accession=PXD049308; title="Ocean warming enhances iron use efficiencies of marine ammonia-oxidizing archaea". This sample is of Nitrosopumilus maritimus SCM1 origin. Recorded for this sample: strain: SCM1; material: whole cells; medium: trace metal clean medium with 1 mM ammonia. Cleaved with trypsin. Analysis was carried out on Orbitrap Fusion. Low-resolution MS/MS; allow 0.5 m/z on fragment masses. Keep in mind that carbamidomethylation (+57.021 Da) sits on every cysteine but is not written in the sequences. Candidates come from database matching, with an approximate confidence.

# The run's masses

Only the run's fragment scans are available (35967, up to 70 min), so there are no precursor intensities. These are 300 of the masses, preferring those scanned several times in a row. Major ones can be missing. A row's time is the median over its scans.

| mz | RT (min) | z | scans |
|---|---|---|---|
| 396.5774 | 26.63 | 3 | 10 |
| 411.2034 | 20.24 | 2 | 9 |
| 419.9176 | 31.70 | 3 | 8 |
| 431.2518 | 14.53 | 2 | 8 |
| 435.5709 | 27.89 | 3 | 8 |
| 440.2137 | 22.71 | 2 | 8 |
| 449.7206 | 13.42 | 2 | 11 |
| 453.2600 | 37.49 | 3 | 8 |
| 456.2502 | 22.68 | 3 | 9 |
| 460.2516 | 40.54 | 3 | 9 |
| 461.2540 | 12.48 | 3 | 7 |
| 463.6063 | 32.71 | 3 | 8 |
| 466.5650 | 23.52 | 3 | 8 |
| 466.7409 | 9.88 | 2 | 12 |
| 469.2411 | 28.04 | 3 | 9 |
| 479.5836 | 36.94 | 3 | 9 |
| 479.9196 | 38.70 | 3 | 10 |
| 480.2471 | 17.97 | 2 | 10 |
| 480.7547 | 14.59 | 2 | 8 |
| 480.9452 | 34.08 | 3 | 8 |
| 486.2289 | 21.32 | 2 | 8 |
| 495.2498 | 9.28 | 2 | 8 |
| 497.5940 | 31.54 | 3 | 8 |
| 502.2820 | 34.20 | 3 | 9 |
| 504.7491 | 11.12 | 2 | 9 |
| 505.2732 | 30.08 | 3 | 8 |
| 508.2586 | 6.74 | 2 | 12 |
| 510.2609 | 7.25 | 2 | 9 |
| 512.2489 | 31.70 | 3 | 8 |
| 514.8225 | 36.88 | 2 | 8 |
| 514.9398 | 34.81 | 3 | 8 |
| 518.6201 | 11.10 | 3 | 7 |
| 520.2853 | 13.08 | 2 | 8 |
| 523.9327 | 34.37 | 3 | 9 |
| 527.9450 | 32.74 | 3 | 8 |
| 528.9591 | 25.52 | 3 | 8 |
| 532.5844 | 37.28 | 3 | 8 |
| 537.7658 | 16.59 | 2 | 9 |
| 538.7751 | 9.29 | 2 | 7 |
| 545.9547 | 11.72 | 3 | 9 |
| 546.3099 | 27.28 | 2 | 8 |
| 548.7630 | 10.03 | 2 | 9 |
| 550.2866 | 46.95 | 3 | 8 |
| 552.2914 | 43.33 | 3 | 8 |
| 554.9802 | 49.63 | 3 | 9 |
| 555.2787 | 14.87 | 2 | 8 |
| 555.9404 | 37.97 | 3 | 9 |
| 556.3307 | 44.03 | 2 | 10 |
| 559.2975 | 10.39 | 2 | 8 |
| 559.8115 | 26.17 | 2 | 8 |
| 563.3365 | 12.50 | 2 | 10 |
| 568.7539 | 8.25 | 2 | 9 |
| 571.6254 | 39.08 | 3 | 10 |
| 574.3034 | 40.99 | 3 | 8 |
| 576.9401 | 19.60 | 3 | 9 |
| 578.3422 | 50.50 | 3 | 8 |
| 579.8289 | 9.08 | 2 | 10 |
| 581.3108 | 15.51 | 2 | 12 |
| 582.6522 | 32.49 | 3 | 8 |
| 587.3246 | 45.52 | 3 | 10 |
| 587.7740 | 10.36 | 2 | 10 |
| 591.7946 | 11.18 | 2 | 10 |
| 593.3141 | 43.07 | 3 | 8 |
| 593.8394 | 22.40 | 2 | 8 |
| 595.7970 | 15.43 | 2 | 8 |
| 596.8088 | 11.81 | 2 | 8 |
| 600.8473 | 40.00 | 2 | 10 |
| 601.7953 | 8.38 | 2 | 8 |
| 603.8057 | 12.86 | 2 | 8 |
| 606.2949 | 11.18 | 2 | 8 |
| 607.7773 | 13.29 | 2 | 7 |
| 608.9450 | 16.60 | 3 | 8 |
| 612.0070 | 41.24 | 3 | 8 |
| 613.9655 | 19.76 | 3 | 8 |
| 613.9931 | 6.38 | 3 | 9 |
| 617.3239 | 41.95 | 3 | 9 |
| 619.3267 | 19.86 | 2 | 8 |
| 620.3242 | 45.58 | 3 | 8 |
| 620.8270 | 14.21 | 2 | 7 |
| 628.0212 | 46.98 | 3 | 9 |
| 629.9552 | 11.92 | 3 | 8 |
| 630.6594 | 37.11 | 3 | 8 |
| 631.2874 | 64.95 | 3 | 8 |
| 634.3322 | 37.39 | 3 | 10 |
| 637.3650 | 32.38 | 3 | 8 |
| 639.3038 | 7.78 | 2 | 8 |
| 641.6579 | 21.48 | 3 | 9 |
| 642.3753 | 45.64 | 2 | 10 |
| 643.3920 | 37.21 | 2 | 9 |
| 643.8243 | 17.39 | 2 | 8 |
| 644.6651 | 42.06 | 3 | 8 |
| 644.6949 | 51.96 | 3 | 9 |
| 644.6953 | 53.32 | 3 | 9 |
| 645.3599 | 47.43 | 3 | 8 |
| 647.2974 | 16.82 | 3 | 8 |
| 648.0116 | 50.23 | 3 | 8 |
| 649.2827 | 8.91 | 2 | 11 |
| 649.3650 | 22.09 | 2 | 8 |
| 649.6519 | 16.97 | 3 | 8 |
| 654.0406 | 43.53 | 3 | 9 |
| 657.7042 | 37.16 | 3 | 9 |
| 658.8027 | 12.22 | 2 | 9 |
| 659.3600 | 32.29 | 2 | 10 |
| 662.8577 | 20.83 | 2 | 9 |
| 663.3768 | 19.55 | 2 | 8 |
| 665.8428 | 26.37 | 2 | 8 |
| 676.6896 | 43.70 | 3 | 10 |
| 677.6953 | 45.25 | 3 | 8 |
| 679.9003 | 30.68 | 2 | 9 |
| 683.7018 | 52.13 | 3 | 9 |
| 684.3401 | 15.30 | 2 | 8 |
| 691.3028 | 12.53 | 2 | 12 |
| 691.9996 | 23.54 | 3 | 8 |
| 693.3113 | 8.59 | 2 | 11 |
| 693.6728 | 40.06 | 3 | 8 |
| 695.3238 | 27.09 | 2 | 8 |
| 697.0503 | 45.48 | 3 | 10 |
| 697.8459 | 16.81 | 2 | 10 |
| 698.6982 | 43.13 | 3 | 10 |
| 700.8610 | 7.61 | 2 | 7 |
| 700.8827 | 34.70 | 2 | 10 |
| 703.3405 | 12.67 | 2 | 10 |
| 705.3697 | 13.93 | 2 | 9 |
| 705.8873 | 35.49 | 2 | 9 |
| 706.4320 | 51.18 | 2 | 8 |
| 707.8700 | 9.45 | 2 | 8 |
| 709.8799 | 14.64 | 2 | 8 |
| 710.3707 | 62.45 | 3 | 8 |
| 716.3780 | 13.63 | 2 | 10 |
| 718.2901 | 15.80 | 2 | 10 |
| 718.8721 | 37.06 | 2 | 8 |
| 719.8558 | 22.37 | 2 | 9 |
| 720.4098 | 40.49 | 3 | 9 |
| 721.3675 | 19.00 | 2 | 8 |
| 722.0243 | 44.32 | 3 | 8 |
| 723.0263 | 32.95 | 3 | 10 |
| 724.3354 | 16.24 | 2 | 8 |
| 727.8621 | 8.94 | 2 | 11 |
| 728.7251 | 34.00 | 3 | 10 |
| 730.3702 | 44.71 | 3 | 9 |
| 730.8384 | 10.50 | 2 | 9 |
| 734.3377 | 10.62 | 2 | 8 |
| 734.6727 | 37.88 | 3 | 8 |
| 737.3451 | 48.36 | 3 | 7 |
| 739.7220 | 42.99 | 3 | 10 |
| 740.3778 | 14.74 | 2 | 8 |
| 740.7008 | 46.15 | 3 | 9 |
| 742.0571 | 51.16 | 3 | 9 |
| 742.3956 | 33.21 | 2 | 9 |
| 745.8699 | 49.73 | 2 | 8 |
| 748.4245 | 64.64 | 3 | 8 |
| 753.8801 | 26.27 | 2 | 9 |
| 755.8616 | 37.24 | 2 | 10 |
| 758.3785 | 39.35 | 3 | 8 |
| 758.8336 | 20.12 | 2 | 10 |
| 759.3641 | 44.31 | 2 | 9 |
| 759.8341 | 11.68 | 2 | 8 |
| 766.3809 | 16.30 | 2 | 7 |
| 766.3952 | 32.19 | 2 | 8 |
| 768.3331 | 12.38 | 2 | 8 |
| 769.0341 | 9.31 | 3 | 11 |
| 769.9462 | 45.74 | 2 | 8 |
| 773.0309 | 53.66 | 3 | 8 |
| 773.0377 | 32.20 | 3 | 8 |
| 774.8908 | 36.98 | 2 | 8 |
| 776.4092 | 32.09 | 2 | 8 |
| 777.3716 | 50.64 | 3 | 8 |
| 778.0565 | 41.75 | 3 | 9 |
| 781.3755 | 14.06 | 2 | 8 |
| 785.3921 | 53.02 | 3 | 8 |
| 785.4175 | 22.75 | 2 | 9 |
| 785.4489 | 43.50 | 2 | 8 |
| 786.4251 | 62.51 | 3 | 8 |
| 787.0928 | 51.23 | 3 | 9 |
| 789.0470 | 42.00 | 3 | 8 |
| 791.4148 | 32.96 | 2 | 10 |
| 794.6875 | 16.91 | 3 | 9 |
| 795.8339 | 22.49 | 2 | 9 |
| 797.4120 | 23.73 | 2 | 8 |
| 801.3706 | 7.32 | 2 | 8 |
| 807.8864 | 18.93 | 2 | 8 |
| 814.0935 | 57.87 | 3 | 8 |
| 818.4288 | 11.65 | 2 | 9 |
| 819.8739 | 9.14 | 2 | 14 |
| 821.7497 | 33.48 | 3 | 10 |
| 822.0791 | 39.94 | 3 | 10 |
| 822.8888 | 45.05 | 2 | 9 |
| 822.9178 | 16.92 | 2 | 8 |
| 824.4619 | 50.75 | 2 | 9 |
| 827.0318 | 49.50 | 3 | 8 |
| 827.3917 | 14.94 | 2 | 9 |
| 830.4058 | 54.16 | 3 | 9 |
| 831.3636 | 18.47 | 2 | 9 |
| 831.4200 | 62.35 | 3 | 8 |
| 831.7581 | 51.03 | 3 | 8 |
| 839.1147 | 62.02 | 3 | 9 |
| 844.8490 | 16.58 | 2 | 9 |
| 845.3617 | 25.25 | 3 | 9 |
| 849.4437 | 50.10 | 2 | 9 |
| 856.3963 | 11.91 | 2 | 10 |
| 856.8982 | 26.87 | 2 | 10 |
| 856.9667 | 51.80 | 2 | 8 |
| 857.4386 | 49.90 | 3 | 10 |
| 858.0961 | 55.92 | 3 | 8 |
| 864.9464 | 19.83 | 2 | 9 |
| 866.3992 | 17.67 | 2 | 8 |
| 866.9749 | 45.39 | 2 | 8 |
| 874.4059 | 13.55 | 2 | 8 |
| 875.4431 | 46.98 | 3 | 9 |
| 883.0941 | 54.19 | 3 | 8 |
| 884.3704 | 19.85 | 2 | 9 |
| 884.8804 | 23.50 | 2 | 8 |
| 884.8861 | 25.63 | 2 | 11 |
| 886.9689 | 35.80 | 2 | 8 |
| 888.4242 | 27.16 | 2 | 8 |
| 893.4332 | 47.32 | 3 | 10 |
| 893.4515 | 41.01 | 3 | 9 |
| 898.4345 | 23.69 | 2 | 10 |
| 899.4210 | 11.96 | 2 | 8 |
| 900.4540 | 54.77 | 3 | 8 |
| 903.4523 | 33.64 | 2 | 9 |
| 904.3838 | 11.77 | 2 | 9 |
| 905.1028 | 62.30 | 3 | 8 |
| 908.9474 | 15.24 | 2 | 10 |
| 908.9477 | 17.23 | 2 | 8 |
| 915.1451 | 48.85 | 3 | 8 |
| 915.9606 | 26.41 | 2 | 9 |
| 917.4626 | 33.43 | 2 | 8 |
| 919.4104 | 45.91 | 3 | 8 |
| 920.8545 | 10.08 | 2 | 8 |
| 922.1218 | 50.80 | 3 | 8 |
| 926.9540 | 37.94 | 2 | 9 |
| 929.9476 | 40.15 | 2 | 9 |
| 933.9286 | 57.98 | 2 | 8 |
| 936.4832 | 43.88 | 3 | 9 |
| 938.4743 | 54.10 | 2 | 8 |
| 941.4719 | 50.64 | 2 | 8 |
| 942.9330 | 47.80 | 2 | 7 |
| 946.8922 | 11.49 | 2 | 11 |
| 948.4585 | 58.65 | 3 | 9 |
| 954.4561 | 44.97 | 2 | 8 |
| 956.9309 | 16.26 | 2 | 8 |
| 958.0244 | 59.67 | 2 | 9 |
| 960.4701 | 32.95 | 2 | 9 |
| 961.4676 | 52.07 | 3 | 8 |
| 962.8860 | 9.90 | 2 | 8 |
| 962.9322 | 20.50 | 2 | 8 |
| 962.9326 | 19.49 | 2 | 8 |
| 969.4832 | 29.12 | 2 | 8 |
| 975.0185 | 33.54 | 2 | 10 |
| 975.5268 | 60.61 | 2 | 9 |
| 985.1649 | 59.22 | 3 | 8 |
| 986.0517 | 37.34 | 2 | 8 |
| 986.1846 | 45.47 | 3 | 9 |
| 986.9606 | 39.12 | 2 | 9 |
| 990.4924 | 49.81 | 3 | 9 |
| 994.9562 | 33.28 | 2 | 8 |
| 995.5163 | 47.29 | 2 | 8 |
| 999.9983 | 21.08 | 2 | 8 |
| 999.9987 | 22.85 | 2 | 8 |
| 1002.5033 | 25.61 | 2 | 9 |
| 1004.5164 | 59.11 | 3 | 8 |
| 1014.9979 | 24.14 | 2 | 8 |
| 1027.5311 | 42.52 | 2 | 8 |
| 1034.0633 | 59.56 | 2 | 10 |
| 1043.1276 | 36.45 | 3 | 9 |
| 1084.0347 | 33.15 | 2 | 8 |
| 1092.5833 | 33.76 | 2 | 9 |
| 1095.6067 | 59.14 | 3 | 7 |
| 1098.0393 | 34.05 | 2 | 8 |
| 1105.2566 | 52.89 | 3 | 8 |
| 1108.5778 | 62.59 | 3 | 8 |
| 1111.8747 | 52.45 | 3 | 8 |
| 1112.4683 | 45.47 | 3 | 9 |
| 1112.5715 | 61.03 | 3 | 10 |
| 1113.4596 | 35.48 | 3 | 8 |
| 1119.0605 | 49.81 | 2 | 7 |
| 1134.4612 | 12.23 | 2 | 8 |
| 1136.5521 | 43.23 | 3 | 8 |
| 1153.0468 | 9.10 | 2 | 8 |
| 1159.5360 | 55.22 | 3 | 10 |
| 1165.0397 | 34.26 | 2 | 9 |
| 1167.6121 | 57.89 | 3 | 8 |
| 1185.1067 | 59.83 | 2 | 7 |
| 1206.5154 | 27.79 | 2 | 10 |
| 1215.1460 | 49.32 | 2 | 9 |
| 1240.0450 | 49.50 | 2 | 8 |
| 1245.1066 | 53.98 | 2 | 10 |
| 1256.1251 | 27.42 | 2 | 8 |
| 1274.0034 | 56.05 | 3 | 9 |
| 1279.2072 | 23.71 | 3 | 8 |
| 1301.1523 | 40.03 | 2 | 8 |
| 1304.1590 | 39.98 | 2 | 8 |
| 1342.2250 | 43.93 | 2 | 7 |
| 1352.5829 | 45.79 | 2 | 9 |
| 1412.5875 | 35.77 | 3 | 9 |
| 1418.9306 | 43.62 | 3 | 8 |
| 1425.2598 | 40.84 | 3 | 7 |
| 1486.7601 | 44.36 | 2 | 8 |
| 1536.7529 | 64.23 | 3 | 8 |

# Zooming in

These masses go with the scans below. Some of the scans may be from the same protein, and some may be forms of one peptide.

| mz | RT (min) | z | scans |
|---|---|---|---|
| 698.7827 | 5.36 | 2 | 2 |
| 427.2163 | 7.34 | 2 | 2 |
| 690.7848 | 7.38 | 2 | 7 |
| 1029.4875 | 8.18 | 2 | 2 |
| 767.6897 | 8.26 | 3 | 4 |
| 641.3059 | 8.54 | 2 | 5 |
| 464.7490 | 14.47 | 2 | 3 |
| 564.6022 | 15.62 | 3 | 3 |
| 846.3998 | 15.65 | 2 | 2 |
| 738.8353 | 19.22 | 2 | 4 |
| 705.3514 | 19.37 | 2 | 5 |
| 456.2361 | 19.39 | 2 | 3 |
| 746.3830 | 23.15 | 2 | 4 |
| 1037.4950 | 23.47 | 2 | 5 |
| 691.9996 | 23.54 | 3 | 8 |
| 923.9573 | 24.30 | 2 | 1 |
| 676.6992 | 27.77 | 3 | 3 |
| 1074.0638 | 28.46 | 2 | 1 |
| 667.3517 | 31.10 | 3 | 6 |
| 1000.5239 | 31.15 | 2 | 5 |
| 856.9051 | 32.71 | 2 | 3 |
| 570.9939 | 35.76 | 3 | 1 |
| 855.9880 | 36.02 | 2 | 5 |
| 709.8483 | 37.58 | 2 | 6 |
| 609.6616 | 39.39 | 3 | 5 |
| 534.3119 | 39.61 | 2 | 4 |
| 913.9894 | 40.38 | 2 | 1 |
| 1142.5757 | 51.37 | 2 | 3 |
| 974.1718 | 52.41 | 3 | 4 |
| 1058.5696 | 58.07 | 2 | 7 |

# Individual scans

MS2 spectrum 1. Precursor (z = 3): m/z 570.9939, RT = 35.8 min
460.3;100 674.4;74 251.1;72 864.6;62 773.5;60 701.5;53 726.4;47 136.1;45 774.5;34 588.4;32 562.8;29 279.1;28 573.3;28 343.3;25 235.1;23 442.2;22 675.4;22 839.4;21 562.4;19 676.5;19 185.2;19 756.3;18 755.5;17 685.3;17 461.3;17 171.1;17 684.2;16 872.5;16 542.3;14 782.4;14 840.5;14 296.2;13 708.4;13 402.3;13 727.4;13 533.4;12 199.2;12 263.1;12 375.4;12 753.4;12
Explained peaks: 185.2: b2, 296.2: b3-NH3, 460.3: y4, 461.3: y4 iso1, 573.3: y5, 674.4: y6, 675.4: y6 iso1, 708.4: b8-H2O, 726.4: b8, 727.4: b8 iso1, 773.5: y7, 774.5: y7 iso1, 839.4: b9, 840.5: b9 iso1, 872.5: y8
Candidate: LAQDIAGGLVVTLPSEK, probability 90%
Source protein: Vinylacetyl-CoA Delta-isomerase (Nmar_0207, A9A1Y2)

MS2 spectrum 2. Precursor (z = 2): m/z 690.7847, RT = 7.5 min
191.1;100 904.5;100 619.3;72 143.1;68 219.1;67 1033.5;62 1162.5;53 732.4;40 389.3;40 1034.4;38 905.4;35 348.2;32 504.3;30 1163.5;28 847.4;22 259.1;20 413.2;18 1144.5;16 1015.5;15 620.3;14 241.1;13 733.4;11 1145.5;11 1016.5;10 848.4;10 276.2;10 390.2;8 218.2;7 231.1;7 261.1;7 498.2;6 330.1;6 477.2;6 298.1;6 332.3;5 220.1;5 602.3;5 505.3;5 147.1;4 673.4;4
Explained peaks: 147.1: y1, 191.1: a2, 218.2: y2, 219.1: b2, 330.1: b3-H2O, 332.3: y3, 348.2: b3, 389.3: y4, 390.2: y4 iso1, 477.2: b4, 504.3: y5, 505.3: y5 iso1, 602.3: y6-NH3, 619.3: y6, 620.3: y6 iso1, 732.4: y7, 733.4: y7 iso1, 847.4: y8, 848.4: y8 iso1, 904.5: y9, 905.4: y9 iso1, 1015.5: y10-H2O, 1033.5: y10, 1034.4: y10 iso1, 1144.5: y11-H2O, 1162.5: y11, 1163.5: b11
Candidate: SMEEGDIDDGNAK, probability 99%
Source protein: Vinylacetyl-CoA Delta-isomerase (Nmar_0207, A9A1Y2)

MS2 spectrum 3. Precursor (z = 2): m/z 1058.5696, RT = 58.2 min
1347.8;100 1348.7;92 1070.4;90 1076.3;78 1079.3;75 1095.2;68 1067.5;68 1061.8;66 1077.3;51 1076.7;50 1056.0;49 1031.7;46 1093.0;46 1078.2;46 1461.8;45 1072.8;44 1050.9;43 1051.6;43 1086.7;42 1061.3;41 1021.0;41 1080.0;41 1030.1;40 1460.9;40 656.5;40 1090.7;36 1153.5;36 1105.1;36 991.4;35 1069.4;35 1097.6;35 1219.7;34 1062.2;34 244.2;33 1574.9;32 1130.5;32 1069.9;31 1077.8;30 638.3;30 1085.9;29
Explained peaks: 244.2: y2 or a3, 638.3: b7-H2O, 656.5: b7, 1219.7: y12, 1347.8: y14, 1348.7: y14 iso1, 1460.9: y15, 1461.8: y15 iso1
Candidate: TGLGDVLIGAAATIADYNGVPK, probability 60%
Source protein: Vinylacetyl-CoA Delta-isomerase (Nmar_0207, A9A1Y2), if the peptide is right

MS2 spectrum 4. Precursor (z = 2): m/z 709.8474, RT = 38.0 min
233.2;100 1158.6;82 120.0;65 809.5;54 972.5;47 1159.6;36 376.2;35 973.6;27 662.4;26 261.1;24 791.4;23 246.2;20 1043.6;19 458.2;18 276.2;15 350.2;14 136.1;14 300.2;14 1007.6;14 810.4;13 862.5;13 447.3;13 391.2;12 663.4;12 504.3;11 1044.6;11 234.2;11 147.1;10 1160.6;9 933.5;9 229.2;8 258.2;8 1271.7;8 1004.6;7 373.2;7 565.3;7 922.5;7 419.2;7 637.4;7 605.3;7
Explained peaks: 136.1: Imm-Y, 147.1: y1, 233.2: a2, 258.2: y2-H2O, 261.1: b2, 276.2: y2, 373.2: y3-H2O, 376.2: b3, 391.2: y3, 419.2: a4, 447.3: b4, 504.3: y4, 605.3: y5, 662.4: y6, 663.4: y6 iso1, 791.4: y7-H2O, 809.5: y7, 810.4: y7 iso1, 972.5: y8, 973.6: y8 iso1, 1043.6: y9, 1044.6: y9 iso1, 1158.6: y10, 1159.6: y10 iso1, 1271.7: y11
Candidate: FLDAYFGTIDEK, probability 99%
Source protein: Uncharacterized protein (Nmar_1712, A9A2T1)

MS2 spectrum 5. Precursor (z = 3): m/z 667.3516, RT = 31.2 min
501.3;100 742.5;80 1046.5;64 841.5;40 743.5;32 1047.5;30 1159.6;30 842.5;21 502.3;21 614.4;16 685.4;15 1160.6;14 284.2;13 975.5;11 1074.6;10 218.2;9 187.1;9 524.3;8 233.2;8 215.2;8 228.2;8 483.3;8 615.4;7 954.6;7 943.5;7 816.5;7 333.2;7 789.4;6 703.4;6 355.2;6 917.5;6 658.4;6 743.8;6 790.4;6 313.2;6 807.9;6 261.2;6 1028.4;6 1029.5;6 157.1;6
Explained peaks: 187.1: a2, 215.2: b2, 218.2: y2, 333.2: y3, 483.3: y5-H2O, 501.3: y5, 502.3: y5 iso1, 614.4: y6, 615.4: y6 iso1, 658.4: b12++, 685.4: y7, 742.5: y8, 743.5: y8 iso1, 789.4: b7, 841.5: y9, 842.5: y9 iso1, 954.6: y10, 975.5: b8, 1028.4: b9-H2O, 1046.5: b9, 1047.5: b9 iso1, 1159.6: b10, 1160.6: b10 iso1
Candidate: LTESDKDWAIVGAIPADAK, probability 99%
Source protein: Vinylacetyl-CoA Delta-isomerase (Nmar_0207, A9A1Y2)

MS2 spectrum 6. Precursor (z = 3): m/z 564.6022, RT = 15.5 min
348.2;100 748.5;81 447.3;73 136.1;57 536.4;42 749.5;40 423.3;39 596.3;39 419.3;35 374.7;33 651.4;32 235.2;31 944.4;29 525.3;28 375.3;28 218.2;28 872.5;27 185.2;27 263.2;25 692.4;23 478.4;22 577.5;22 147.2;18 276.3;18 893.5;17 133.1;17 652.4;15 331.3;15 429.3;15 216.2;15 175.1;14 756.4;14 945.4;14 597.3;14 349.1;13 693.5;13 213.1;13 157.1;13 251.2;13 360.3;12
Explained peaks: 157.1: y1-H2O, 175.1: y1, 216.2: b2, 276.3: y2, 374.7: y6++, 423.3: y3, 429.3: a5, 536.4: y4, 651.4: y5, 652.4: y5 iso1, 748.5: y6, 749.5: y6 iso1, 944.4: b9, 945.4: b9 iso1
Candidate: SKGPSEQDDPDLFTR, probability 99%
Source protein: Vinylacetyl-CoA Delta-isomerase (Nmar_0207, A9A1Y2)

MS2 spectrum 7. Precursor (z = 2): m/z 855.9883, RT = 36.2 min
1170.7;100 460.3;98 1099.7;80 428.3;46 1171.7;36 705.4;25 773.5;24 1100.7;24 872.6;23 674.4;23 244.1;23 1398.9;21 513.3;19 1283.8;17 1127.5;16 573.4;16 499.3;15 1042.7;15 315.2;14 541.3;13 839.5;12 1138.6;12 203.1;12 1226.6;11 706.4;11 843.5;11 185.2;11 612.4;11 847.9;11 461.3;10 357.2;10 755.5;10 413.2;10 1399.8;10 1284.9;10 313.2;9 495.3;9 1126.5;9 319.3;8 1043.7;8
The same neutral mass as scan 1, in a different charge state and at about the same time. Shared peaks include scan 1's b2, b9, y4, y5, y6, y7 and y8.
Explained peaks: 185.2: b2, 313.2: b3, 428.3: b4, 460.3: y4, 461.3: y4 iso1, 513.3: a5, 541.3: b5, 573.4: y5, 612.4: b6, 674.4: y6, 755.5: y7-H2O, 773.5: y7, 839.5: b9, 872.6: y8, 1042.7: y10, 1043.7: y10 iso1, 1099.7: y11, 1100.7: y11 iso1, 1138.6: b12, 1170.7: y12, 1171.7: y12 iso1, 1283.8: y13, 1284.9: y13 iso1, 1398.9: y14, 1399.8: y14 iso1
Candidate: LAQDIAGGLVVTLPSEK, probability 99%
Source protein: Vinylacetyl-CoA Delta-isomerase (Nmar_0207, A9A1Y2)

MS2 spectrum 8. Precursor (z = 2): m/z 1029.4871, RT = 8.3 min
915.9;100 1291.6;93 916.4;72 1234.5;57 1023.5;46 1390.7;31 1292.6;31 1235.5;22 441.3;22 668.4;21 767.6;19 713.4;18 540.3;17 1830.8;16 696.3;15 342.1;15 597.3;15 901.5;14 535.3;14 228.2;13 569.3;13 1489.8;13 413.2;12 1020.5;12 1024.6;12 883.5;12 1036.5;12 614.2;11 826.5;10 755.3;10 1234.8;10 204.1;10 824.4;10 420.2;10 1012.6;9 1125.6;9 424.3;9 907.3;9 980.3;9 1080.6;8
Explained peaks: 204.1: y2, 228.2: b2, 420.2: y4, 535.3: y5, 569.3: b5, 668.4: b6, 696.3: y14++, 767.6: b7, 824.4: b8, 915.9: y18++, 980.3: y19++, 1020.5: precursor-H2O++, 1080.6: y10, 1234.5: y12, 1291.6: y13, 1292.6: y13 iso1, 1390.7: y14, 1489.8: y15, 1830.8: y18
Candidate: VKPEDVVGPGSSQNEDSEGK, probability 99%
Source protein: Uncharacterized protein (Nmar_0712, A9A4B9)

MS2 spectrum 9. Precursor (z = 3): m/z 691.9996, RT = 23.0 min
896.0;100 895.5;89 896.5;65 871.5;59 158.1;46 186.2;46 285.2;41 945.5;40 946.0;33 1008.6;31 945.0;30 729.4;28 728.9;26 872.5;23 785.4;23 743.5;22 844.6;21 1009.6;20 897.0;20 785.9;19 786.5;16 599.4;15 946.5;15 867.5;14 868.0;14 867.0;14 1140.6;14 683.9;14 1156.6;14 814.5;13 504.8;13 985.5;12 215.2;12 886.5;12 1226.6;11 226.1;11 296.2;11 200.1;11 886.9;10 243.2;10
Explained peaks: 158.1: a2, 186.2: b2, 285.2: b3, 504.8: y10++, 599.4: y5, 728.9: y14++, 743.5: y7, 785.4: y15++, 814.5: y8, 867.0: y16++, 871.5: y9, 872.5: y9 iso1, 886.5: b18++ or y17-H2O++, 895.5: y17++, 945.0: y18++, 1008.6: y10, 1009.6: y10 iso1, 1226.6: y12
Candidate: NAVGYLTESMHGAGSPQAQR, probability 99%
Source protein: Vinylacetyl-CoA Delta-isomerase (Nmar_0207, A9A1Y2)

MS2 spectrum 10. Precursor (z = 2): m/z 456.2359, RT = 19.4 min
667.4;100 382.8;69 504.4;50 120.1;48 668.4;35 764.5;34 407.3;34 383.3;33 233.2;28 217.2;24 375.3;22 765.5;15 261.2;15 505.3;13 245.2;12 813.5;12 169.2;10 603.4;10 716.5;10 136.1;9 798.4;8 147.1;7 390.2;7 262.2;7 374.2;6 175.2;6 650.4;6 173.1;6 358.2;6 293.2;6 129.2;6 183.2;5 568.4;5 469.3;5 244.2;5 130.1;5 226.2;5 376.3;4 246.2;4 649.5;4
Explained peaks: 136.1: Imm-Y, 175.2: y1, 217.2: a2, 244.2: y2-H2O, 245.2: b2, 262.2: y2, 358.2: y3-NH3, 375.3: y3, 376.3: y3 iso1, 382.8: y6++, 390.2: b3-H2O, 504.4: y4, 505.3: y4 iso1, 649.5: y5-H2O, 667.4: y5, 668.4: y5 iso1, 764.5: y6, 765.5: y6 iso1
Candidate: FPYEISR, probability 98%
Source protein: Vinylacetyl-CoA Delta-isomerase (Nmar_0207, A9A1Y2)

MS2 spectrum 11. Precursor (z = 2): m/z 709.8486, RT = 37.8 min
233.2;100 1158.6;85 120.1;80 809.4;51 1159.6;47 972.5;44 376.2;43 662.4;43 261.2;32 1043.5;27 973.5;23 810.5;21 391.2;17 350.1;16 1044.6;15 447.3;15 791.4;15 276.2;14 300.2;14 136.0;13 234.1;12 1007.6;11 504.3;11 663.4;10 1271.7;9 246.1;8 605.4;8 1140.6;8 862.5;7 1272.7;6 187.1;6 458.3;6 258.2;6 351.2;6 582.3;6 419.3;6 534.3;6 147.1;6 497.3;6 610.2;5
The same precursor as scan 4 and at about the same time. The peaks in common include that scan's y4, y5, y6, y7, y8, y9, y10 and y11.
Explained peaks: 136.0: Imm-Y, 147.1: y1, 233.2: a2, 258.2: y2-H2O, 261.2: b2, 276.2: y2, 376.2: b3, 391.2: y3, 419.3: a4, 447.3: b4, 504.3: y4, 582.3: a5, 605.4: y5, 610.2: b5, 662.4: y6, 663.4: y6 iso1, 791.4: y7-H2O, 809.4: y7, 810.5: y7 iso1, 972.5: y8, 973.5: y8 iso1, 1043.5: y9, 1044.6: y9 iso1, 1140.6: y10-H2O, 1158.6: y10, 1159.6: y10 iso1, 1271.7: y11
Candidate: FLDAYFGTIDEK, probability 99%
Source protein: Uncharacterized protein (Nmar_1712, A9A2T1)

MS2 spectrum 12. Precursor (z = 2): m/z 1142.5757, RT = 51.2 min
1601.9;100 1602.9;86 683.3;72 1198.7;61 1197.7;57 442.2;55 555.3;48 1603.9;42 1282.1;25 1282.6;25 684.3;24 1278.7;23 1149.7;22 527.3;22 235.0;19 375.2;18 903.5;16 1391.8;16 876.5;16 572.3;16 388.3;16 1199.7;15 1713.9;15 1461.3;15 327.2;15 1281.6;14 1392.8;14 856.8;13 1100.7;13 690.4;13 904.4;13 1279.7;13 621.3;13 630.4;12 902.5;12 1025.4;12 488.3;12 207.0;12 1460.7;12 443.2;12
Explained peaks: 327.2: b3, 388.3: y3, 442.2: b4, 443.2: b4 iso1, 527.3: a5, 555.3: b5, 630.4: y5, 683.3: b6, 684.3: b6 iso1, 876.5: y7, 1149.7: y10, 1278.7: y11, 1279.7: y11 iso1, 1391.8: y12, 1392.8: y12 iso1, 1601.9: y14, 1602.9: y14 iso1
Candidate: DPNDLQPILEATTMDELLQK, probability 99%
Source protein: Lon N-terminal domain-containing protein (Nmar_1685, A9A2Q4)

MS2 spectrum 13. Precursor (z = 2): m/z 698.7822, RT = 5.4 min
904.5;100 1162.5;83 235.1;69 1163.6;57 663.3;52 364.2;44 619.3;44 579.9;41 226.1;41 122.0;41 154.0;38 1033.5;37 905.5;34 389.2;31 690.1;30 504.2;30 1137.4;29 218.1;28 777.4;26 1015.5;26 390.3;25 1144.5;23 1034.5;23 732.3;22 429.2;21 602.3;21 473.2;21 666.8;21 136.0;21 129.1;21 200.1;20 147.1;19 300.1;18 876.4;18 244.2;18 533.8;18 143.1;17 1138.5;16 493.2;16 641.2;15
Relative to scan 2, the neutral mass is about 15.99 Da heavier. The peaks in common include scan 2's y2, y4, y5, y6, y7, y9, y10 and y11. Shifted by that mass: scan 2's b2 to 235.1, b3 to 364.2, b4 to 493.2.
Explained peaks: 129.1: y1-H2O, 147.1: y1, 200.1: y2-H2O, 218.1: y2, 235.1: b2, 364.2: b3, 389.2: y4, 493.2: b4, 504.2: y5, 602.3: y6-NH3, 619.3: y6, 690.1: precursor-H2O++, 732.3: y7, 904.5: y9, 905.5: y9 iso1, 1015.5: y10-H2O, 1033.5: y10, 1034.5: y10 iso1, 1144.5: y11-H2O, 1162.5: y11, 1163.6: y11 iso1
Candidate: SM[Oxidation]EEGDIDDGNAK, probability 99%
Source protein: Vinylacetyl-CoA Delta-isomerase (Nmar_0207, A9A1Y2)

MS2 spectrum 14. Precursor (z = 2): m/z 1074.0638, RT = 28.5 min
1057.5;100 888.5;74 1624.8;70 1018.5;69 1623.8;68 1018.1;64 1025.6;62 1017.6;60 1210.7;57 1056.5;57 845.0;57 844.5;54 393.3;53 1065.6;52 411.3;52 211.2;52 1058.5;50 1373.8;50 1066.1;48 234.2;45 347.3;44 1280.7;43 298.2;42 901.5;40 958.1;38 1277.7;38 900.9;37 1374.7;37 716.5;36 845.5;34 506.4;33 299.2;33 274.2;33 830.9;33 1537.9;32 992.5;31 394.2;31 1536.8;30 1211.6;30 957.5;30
Explained peaks: 211.2: b2, 234.2: y2, 347.3: y3, 393.3: b4-H2O, 411.3: b4, 506.4: b5-H2O, 716.5: y6, 844.5: b15++, 888.5: y8, 957.5: b17++, 1017.6: y18++, 1025.6: y9, 1210.7: y11, 1211.6: y11 iso1, 1373.8: y12, 1374.7: y12 iso1, 1536.8: y13, 1537.9: y13 iso1, 1623.8: y14, 1624.8: y14 iso1
Candidate: IPLSISYYNAHGDQQIISK, probability 99%
Source protein: Uncharacterized protein (Nmar_1712, A9A2T1)

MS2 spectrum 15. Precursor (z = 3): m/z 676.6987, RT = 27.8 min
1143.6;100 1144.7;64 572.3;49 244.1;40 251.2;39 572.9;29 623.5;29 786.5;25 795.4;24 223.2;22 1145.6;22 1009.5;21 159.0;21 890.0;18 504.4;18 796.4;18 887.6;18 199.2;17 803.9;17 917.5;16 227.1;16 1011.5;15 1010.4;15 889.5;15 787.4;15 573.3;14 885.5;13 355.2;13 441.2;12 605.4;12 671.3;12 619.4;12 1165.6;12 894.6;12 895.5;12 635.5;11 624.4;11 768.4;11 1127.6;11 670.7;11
Explained peaks: 223.2: a2, 251.2: b2, 504.4: y4, 572.3: y10++, 605.4: b6-H2O, 619.4: y5, 623.5: b6, 624.4: b6 iso1, 768.4: b7-H2O, 786.5: b7, 787.4: b7 iso1, 885.5: b8, 889.5: y16++, 917.5: y8, 1143.6: y10, 1144.7: y10 iso1
Candidate: HLTATVYVPEGLKDDTLR, probability 90%
Source protein: Uncharacterized protein (Nmar_1712, A9A2T1)

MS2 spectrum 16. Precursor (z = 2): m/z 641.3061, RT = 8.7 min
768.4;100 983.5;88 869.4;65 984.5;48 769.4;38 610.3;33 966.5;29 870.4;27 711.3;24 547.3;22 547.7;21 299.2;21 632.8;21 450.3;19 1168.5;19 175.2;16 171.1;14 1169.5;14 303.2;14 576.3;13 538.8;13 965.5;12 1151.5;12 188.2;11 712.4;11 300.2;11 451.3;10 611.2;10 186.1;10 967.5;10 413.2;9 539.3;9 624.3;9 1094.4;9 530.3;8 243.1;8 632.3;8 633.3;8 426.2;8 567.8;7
Explained peaks: 171.1: b2, 175.2: y1, 299.2: b3, 303.2: y2, 413.2: b4, 426.2: y7-H2O++, 450.3: y3, 547.3: y9-H2O++, 610.3: y4, 611.2: y4 iso1, 632.3: precursor-H2O++, 711.3: y5, 712.4: y5 iso1, 768.4: y6, 769.4: y6 iso1, 869.4: y7, 870.4: y7 iso1, 965.5: y8-H2O, 966.5: y8-NH3, 967.5: y8-NH3 iso1, 983.5: y8, 984.5: y8 iso1, 1094.4: y9-NH3, 1151.5: y10-NH3, 1168.5: y10, 1169.5: y10 iso1
Candidate: LGQNTGTCFQR, probability 99%
Source protein: Vinylacetyl-CoA Delta-isomerase (Nmar_0207, A9A1Y2)

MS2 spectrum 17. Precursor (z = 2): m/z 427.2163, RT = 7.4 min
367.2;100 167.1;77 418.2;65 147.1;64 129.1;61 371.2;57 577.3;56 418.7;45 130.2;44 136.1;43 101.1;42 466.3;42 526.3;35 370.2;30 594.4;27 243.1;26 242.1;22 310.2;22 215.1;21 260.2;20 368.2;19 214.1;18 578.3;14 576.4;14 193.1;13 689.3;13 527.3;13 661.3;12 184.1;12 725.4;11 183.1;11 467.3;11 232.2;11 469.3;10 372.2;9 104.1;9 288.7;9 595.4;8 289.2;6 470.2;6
Explained peaks: 101.1: a1, 104.1: Imm-M, 129.1: y1-H2O, 136.1: Imm-Y, 147.1: y1, 232.2: a2, 242.1: b2-H2O, 243.1: b2-NH3, 260.2: b2, 310.2: y2, 367.2: y3, 368.2: y3 iso1, 370.2: b3-H2O, 371.2: b3-NH3, 372.2: b3-NH3 iso1, 418.2: precursor-H2O++, 466.3: y4, 467.3: y4 iso1, 469.3: b4-H2O, 526.3: b5-H2O, 576.4: y5-H2O, 594.4: y5, 595.4: y5 iso1, 689.3: b6-H2O, 725.4: y6
Candidate: QMQVGYK, probability 99%
Source protein: Vinylacetyl-CoA Delta-isomerase (Nmar_0207, A9A1Y2)

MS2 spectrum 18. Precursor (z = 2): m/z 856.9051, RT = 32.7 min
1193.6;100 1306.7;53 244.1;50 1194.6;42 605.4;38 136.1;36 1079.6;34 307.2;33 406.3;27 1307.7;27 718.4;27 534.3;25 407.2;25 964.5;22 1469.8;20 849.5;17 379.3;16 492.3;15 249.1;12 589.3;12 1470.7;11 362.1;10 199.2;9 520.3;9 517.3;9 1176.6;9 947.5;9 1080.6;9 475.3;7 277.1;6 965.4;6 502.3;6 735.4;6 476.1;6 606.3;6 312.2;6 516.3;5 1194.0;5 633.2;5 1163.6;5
Explained peaks: 136.1: Imm-Y, 244.1: b3, 307.2: y2, 379.3: a4, 406.3: y3, 407.2: b4, 492.3: a5, 502.3: b5-H2O, 516.3: y4-H2O, 517.3: y4-NH3, 520.3: b5, 534.3: y4, 605.4: y5, 718.4: y6, 735.4: y12++, 849.5: y7, 947.5: y8-NH3, 964.5: y8, 965.4: y8 iso1, 1079.6: y9, 1080.6: y9 iso1, 1176.6: y10-NH3, 1193.6: y10, 1306.7: y11, 1469.8: y12, 1470.7: y12 iso1
Candidate: SGVYLNDDMLAQVCK, probability 99%
Source protein: Vinylacetyl-CoA Delta-isomerase (Nmar_0207, A9A1Y2)

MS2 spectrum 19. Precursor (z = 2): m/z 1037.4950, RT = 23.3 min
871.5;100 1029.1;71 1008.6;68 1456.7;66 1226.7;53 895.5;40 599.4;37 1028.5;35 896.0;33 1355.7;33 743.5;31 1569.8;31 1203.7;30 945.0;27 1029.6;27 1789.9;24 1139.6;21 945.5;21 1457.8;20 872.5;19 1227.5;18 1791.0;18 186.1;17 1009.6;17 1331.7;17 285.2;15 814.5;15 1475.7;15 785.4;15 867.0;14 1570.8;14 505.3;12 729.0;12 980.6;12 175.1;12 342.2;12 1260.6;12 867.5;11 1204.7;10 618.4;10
The same neutral mass as scan 9, in a different charge state and at about the same time. Recurring here: scan 9's y9, y10, y12, y14++, y15++, y16++, y17++ and y18++.
Explained peaks: 175.1: y1, 186.1: b2, 285.2: b3, 342.2: b4, 505.3: b5, 599.4: y5, 618.4: b6, 729.0: y14++, 743.5: y7, 785.4: y15++, 814.5: y8, 867.0: y16++, 871.5: y9, 872.5: y9 iso1, 895.5: y17++, 945.0: y18++, 980.6: y19++, 1008.6: y10, 1009.6: y10 iso1, 1028.5: precursor-H2O++, 1139.6: y11, 1203.7: b11, 1204.7: b11 iso1, 1226.7: y12, 1227.5: y12 iso1, 1260.6: b12, 1331.7: b13, 1355.7: y13, 1456.7: y14, 1457.8: y14 iso1, 1475.7: b15, 1569.8: y15, 1570.8: y15 iso1, 1789.9: y17, 1791.0: y17 iso1
Candidate: NAVGYLTESMHGAGSPQAQR, probability 99%
Source protein: Vinylacetyl-CoA Delta-isomerase (Nmar_0207, A9A1Y2)

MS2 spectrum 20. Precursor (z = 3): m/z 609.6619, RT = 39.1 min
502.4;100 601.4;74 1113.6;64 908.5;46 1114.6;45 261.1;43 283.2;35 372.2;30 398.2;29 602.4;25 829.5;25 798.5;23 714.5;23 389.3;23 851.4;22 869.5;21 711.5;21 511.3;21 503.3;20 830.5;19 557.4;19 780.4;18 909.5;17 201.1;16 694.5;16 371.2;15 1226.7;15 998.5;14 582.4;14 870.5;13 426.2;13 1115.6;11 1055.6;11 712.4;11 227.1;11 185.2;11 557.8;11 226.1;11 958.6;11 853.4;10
Explained peaks: 261.1: y2 or b2, 371.2: y3-H2O, 372.2: y3-NH3, 389.3: y3, 398.2: b3, 426.2: b8-H2O++, 502.4: y4, 503.3: y4 iso1, 511.3: b4, 557.4: b10++, 582.4: b5, 601.4: y5, 602.4: y5 iso1, 711.5: b6, 712.4: b6 iso1, 714.5: y6, 780.4: b7-H2O, 798.5: b7, 829.5: y7, 869.5: b8, 870.5: b8 iso1, 958.6: y8, 998.5: b9, 1113.6: b10, 1114.6: b10 iso1, 1226.7: b11
Candidate: FLHIAESAEDLVLQNK, probability 99%
Source protein: Vinylacetyl-CoA Delta-isomerase (Nmar_0207, A9A1Y2)

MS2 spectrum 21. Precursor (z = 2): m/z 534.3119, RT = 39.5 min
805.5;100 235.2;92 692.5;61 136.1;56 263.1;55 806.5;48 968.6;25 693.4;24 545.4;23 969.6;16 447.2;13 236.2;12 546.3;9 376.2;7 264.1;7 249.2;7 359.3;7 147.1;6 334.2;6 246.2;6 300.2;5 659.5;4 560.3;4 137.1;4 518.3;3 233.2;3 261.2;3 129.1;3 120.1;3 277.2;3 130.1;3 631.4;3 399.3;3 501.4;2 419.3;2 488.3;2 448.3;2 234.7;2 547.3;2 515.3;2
Explained peaks: 120.1: Imm-F, 129.1: y1-H2O, 136.1: Imm-Y, 147.1: y1, 235.2: a2, 246.2: y2, 263.1: b2, 359.3: y3, 376.2: b3, 488.3: y4, 545.4: y5, 546.3: y5 iso1, 692.5: y6, 693.4: y6 iso1, 805.5: y7, 806.5: y7 iso1, 968.6: y8, 969.6: y8 iso1
Candidate: VYLFGELVK, probability 99%
Source protein: Vinylacetyl-CoA Delta-isomerase (Nmar_0207, A9A1Y2)

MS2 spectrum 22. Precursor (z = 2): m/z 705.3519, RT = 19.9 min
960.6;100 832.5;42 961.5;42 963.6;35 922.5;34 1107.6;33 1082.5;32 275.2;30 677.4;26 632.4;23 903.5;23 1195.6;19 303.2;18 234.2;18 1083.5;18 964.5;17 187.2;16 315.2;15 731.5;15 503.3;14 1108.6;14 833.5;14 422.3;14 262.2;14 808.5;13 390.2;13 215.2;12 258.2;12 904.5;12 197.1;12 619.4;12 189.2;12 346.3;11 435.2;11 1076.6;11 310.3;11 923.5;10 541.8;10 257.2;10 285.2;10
Explained peaks: no assignments
Candidate: unidentified

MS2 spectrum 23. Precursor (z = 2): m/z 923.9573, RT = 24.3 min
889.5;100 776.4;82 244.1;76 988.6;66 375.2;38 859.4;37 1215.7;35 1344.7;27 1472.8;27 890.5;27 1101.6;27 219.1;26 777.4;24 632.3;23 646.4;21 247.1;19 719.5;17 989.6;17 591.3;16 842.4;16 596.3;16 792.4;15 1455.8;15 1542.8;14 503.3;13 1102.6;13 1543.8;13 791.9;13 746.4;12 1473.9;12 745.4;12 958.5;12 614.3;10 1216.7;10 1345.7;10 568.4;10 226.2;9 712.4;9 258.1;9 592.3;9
Explained peaks: 219.1: a2, 226.2: y2-H2O, 244.1: y2, 247.1: b2, 375.2: b3, 503.3: b4, 591.3: y5, 614.3: b5-H2O, 632.3: b5, 719.5: y7, 746.4: b6, 776.4: y8, 777.4: y8 iso1, 791.9: y15-H2O++, 842.4: b7-NH3, 859.4: b7, 889.5: y9, 890.5: y9 iso1, 958.5: b8, 988.6: y10, 989.6: y10 iso1, 1101.6: y11, 1102.6: y11 iso1, 1215.7: y12, 1216.7: y12 iso1, 1344.7: y13, 1345.7: y13 iso1, 1455.8: y14-NH3, 1472.8: y14, 1473.9: y14 iso1
Candidate: M[Oxidation]VQQENLVIGGAMTDPK, probability 99%
Source protein: Vinylacetyl-CoA Delta-isomerase (Nmar_0207, A9A1Y2)

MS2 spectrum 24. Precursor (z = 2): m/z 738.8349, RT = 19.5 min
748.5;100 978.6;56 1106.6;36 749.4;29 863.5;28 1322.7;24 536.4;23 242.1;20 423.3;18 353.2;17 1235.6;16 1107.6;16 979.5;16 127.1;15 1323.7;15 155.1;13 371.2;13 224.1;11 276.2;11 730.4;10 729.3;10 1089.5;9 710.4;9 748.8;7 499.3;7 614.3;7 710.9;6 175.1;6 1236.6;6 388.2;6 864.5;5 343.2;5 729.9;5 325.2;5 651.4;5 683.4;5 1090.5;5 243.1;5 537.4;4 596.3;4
Relative to scan 6, the neutral mass is about 215.13 Da lighter. Recurring here: scan 6's y1, y2, y3, y4, y5 and y6. Shifted by that mass: that scan's b9 to 729.3 (b7 here).
Explained peaks: 127.1: a2, 155.1: b2, 175.1: y1, 224.1: b3-H2O, 242.1: b3, 276.2: y2, 343.2: a4, 353.2: b4-H2O, 371.2: b4, 423.3: y3, 499.3: b5, 536.4: y4, 537.4: y4 iso1, 596.3: b6-H2O, 614.3: b6, 651.4: y5, 710.4: y12++, 729.3: b7, 729.9: precursor-H2O++, 748.5: y6, 863.5: y7, 864.5: y7 iso1, 978.6: y8, 979.5: y8 iso1, 1089.5: y9-NH3, 1090.5: y9-NH3 iso1, 1106.6: y9, 1107.6: y9 iso1, 1235.6: y10, 1236.6: y10 iso1, 1322.7: y11, 1323.7: y11 iso1
Candidate: GPSEQDDPDLFTR, probability 99%
Source protein: Vinylacetyl-CoA Delta-isomerase (Nmar_0207, A9A1Y2)

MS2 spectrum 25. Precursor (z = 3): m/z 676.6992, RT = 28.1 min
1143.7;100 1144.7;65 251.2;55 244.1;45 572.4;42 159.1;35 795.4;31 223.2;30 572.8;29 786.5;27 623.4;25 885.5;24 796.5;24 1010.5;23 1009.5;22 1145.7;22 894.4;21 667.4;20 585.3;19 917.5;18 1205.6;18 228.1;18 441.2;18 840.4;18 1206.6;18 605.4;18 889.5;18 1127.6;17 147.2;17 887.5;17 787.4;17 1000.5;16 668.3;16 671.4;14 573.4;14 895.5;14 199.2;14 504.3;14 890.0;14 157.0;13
The same precursor as scan 15 and at about the same time. Shared peaks include scan 15's b6, b7, b8, y4, y8, y10, y10++ and y16++.
Explained peaks: 223.2: a2, 251.2: b2, 504.3: y4, 572.4: y10++, 605.4: b6-H2O, 623.4: b6, 786.5: b7, 787.4: b7 iso1, 885.5: b8, 889.5: y16++, 917.5: y8, 1143.7: y10, 1144.7: y10 iso1
Candidate: HLTATVYVPEGLKDDTLR, probability 90%
Source protein: Uncharacterized protein (Nmar_1712, A9A2T1)

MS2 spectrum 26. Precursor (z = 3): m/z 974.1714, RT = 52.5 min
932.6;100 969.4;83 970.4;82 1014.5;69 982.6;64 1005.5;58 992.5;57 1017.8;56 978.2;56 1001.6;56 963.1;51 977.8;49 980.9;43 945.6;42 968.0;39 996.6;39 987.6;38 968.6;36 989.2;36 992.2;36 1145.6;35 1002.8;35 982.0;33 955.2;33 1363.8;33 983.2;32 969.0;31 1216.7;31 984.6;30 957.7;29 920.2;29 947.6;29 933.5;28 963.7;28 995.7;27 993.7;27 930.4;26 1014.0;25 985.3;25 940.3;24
Explained peaks: 932.6: y9, 933.5: y9 iso1, 945.6: b18++, 1014.5: b10, 1145.6: y11, 1216.7: y12, 1363.8: y13
Candidate: IEVEAGDSNVPFTVVFANVGTQDITGIK, probability 60%
Source protein: Uncharacterized protein (Nmar_1712, A9A2T1), if the peptide is right

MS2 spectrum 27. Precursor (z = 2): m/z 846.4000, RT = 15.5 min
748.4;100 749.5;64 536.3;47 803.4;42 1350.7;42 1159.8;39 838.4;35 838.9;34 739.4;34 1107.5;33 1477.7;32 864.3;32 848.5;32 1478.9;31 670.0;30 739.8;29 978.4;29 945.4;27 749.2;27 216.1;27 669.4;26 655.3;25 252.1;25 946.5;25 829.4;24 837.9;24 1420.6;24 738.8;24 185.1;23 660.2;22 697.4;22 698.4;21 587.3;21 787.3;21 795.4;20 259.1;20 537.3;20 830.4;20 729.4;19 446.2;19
Same neutral mass as scan 6, in a different charge state and at about the same time. Shared peaks include scan 6's b2, y4 and y6.
Explained peaks: 216.1: b2, 259.1: y2-NH3, 536.3: y4, 537.3: y4 iso1, 697.4: b7-NH3, 738.8: y13++, 748.4: y6, 829.4: b8, 978.4: y8
Candidate: SKGPSEQDDPDLFTR, probability 90%
Source protein: Vinylacetyl-CoA Delta-isomerase (Nmar_0207, A9A1Y2)

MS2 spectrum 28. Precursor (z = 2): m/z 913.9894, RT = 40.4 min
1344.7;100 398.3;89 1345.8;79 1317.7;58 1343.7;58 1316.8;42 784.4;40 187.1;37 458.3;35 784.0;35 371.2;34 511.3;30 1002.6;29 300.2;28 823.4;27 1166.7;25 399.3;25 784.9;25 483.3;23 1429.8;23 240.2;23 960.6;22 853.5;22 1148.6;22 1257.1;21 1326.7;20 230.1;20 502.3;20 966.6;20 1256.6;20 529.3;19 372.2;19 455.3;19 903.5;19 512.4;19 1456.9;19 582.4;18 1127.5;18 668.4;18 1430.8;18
Same neutral mass as scan 20, in a different charge state. Recurring here: scan 20's b3, b4, b5 and y4.
Explained peaks: 371.2: y3-H2O, 398.3: b3, 399.3: b3 iso1, 483.3: a4, 502.3: y4, 511.3: b4, 582.4: b5, 784.0: y14++ or b14++, 1316.8: y12, 1429.8: y13, 1430.8: y13 iso1
Candidate: FLHIAESAEDLVLQNK, probability 90%
Source protein: Vinylacetyl-CoA Delta-isomerase (Nmar_0207, A9A1Y2)

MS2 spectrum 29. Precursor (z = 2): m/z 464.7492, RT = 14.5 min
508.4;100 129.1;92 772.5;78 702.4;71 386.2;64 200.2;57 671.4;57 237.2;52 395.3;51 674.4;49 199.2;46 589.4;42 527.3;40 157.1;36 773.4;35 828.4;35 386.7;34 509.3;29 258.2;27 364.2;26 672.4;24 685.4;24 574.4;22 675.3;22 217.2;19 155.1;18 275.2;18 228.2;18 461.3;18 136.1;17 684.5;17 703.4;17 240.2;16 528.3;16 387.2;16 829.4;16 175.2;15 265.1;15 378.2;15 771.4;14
Explained peaks: 129.1: a2, 136.1: Imm-Y, 157.1: b2, 175.2: y1, 240.2: b3-H2O, 258.2: b3, 378.2: y3-NH3, 386.7: y6++, 395.3: y3, 508.4: y4, 509.3: y4 iso1, 671.4: y5, 672.4: y5 iso1, 772.5: y6, 773.4: y6 iso1
Candidate: GVTYIYGR, probability 99%
Source protein: Vinylacetyl-CoA Delta-isomerase (Nmar_0207, A9A1Y2)

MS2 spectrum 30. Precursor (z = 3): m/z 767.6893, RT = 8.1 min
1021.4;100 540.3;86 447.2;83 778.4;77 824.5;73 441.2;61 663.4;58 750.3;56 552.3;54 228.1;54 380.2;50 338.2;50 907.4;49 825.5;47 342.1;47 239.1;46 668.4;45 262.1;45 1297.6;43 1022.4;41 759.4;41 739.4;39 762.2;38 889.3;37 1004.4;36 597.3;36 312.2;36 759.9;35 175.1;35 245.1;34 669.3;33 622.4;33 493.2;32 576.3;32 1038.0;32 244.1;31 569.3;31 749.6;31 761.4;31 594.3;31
Against scan 8, this peptide measures about 243.09 Da heavier. The peaks in common include that scan's b2, b5, b6 and b8. Shifted by that mass: that scan's y2 to 447.2 (y4 here), y4 to 663.4 (y6 here), y5 to 778.4 (y7 here).
Explained peaks: 228.1: b2, 262.1: y2, 447.2: y4, 569.3: b5, 576.3: y5, 663.4: y6, 668.4: b6, 739.4: y14++, 778.4: y7, 824.5: b8, 825.5: b8 iso1, 907.4: y8, 1021.4: y9, 1022.4: y9 iso1
Candidate: VKPEDVVGPGSSQNEDSEGKQD, probability 99%
Source protein: Uncharacterized protein (Nmar_0712, A9A4B9)

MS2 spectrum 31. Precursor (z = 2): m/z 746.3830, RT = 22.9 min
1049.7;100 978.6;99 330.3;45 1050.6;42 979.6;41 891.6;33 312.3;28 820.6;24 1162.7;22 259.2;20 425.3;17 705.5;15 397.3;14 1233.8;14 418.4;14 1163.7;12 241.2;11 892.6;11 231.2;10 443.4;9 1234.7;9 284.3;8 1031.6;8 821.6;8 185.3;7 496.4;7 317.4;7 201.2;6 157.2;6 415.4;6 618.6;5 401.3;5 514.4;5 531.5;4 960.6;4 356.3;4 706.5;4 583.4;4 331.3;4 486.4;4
Explained peaks: 231.2: a2, 241.2: b2-H2O, 259.2: b2, 312.3: b3-H2O, 317.4: y3, 330.3: b3, 401.3: y4-NH3, 415.4: a4, 418.4: y4, 425.3: b4-H2O, 443.4: b4, 486.4: a5, 496.4: b5-H2O, 514.4: b5, 531.5: y5, 583.4: b6-H2O, 618.6: y6, 705.5: y7, 706.5: y7 iso1, 820.6: y8, 821.6: y8 iso1, 891.6: y9, 892.6: y9 iso1, 960.6: y10-H2O, 978.6: y10, 979.6: y10 iso1, 1031.6: y11-H2O, 1049.7: y11, 1050.6: y11 iso1, 1162.7: y12, 1163.7: y12 iso1, 1233.8: y13, 1234.7: y13 iso1
Candidate: EEALASADSSITGLK, probability 99%
Source protein: Vinylacetyl-CoA Delta-isomerase (Nmar_0207, A9A1Y2)

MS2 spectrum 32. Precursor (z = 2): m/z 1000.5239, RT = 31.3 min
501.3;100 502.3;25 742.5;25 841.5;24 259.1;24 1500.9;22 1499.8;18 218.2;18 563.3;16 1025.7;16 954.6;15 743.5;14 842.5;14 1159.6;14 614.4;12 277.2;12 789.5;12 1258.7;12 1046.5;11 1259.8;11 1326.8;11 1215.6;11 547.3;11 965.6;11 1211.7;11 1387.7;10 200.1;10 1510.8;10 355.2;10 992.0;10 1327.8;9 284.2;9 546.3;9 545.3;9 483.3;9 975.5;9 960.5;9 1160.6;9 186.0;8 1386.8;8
The same neutral mass as scan 5, at another charge and at about the same time. Shared peaks include scan 5's b9, b10, y2, y5, y6, y8, y9 and y10.
Explained peaks: 218.2: y2, 483.3: y5-H2O, 501.3: y5, 502.3: y5 iso1, 546.3: b5, 614.4: y6, 742.5: y8, 743.5: y8 iso1, 789.5: b7, 841.5: y9, 842.5: y9 iso1, 954.6: y10, 975.5: b8, 1025.7: y11, 1046.5: b9, 1159.6: b10, 1160.6: b10 iso1, 1211.7: y12, 1258.7: b11, 1259.8: b11 iso1, 1326.8: y13, 1327.8: y13 iso1, 1386.8: b13, 1499.8: b14
Candidate: LTESDKDWAIVGAIPADAK, probability 99%
Source protein: Vinylacetyl-CoA Delta-isomerase (Nmar_0207, A9A1Y2)

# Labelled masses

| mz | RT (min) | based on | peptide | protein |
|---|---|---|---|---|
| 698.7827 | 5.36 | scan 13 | SM[Oxidation]EEGDIDDGNAK | Vinylacetyl-CoA Delta-isomerase (A9A1Y2) |
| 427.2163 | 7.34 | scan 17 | QMQVGYK | Vinylacetyl-CoA Delta-isomerase (A9A1Y2) |
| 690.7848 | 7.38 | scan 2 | SMEEGDIDDGNAK | Vinylacetyl-CoA Delta-isomerase (A9A1Y2) |
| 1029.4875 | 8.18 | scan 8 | VKPEDVVGPGSSQNEDSEGK | Uncharacterized protein (A9A4B9) |
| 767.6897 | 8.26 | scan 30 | VKPEDVVGPGSSQNEDSEGKQD | Uncharacterized protein (A9A4B9) |
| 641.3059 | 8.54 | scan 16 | LGQNTGTCFQR | Vinylacetyl-CoA Delta-isomerase (A9A1Y2) |
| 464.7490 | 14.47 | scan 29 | GVTYIYGR | Vinylacetyl-CoA Delta-isomerase (A9A1Y2) |
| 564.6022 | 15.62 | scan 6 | SKGPSEQDDPDLFTR | Vinylacetyl-CoA Delta-isomerase (A9A1Y2) |
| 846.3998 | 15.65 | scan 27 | SKGPSEQDDPDLFTR | Vinylacetyl-CoA Delta-isomerase (A9A1Y2) |
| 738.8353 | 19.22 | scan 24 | GPSEQDDPDLFTR | Vinylacetyl-CoA Delta-isomerase (A9A1Y2) |
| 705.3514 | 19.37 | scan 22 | unlabelled | - |
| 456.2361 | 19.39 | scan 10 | FPYEISR | Vinylacetyl-CoA Delta-isomerase (A9A1Y2) |
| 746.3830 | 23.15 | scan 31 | EEALASADSSITGLK | Vinylacetyl-CoA Delta-isomerase (A9A1Y2) |
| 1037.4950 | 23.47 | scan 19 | NAVGYLTESMHGAGSPQAQR | Vinylacetyl-CoA Delta-isomerase (A9A1Y2) |
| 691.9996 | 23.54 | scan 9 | NAVGYLTESMHGAGSPQAQR | Vinylacetyl-CoA Delta-isomerase (A9A1Y2) |
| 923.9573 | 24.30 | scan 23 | M[Oxidation]VQQENLVIGGAMTDPK | Vinylacetyl-CoA Delta-isomerase (A9A1Y2) |
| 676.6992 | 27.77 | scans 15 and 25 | HLTATVYVPEGLKDDTLR | Uncharacterized protein (A9A2T1) |
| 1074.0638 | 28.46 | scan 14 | IPLSISYYNAHGDQQIISK | Uncharacterized protein (A9A2T1) |
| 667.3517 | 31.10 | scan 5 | LTESDKDWAIVGAIPADAK | Vinylacetyl-CoA Delta-isomerase (A9A1Y2) |
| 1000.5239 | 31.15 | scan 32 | LTESDKDWAIVGAIPADAK | Vinylacetyl-CoA Delta-isomerase (A9A1Y2) |
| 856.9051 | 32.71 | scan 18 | SGVYLNDDMLAQVCK | Vinylacetyl-CoA Delta-isomerase (A9A1Y2) |
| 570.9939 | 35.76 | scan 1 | LAQDIAGGLVVTLPSEK | Vinylacetyl-CoA Delta-isomerase (A9A1Y2) |
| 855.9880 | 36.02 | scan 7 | LAQDIAGGLVVTLPSEK | Vinylacetyl-CoA Delta-isomerase (A9A1Y2) |
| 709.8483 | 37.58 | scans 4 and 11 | FLDAYFGTIDEK | Uncharacterized protein (A9A2T1) |
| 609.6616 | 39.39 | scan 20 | FLHIAESAEDLVLQNK | Vinylacetyl-CoA Delta-isomerase (A9A1Y2) |
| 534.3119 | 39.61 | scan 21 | VYLFGELVK | Vinylacetyl-CoA Delta-isomerase (A9A1Y2) |
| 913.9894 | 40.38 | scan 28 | FLHIAESAEDLVLQNK | Vinylacetyl-CoA Delta-isomerase (A9A1Y2) |
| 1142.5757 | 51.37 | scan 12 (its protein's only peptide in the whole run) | DPNDLQPILEATTMDELLQK | Lon N-terminal domain-containing protein (A9A2Q4) (rests on one peptide) |
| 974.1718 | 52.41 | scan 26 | IEVEAGDSNVPFTVVFANVGTQDITGIK (uncertain) | Uncharacterized protein (A9A2T1), if the peptide is right |
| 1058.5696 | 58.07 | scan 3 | TGLGDVLIGAAATIADYNGVPK (uncertain) | Vinylacetyl-CoA Delta-isomerase (A9A1Y2), if the peptide is right |

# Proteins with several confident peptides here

- Scans 1, 2, 5, 6, 7, 9, 10, 13, 16, 17, 18, 19, 20, 21, 23, 24, 27, 28, 29, 31 and 32: 15 peptides of Vinylacetyl-CoA Delta-isomerase (Nmar_0207, A9A1Y2). These scans cover residues 25-33, 58-72, 76-91, 96-106, 141-157, 161-175, 210-236, 243-255, 358-372, 378-401, 442-461 and 467-473 of its 508 residues. Scan 3 may belong here too.
- Scans 4, 11, 14, 15 and 25: 3 peptides of Uncharacterized protein (Nmar_1712, A9A2T1). These scans cover residues 45-56 and 242-278 of its 430 residues. Scan 26 may belong here too.
- Scans 8 and 30: 2 peptides of Uncharacterized protein (Nmar_0712, A9A4B9). These scans cover residues 92-113 of its 113 residues.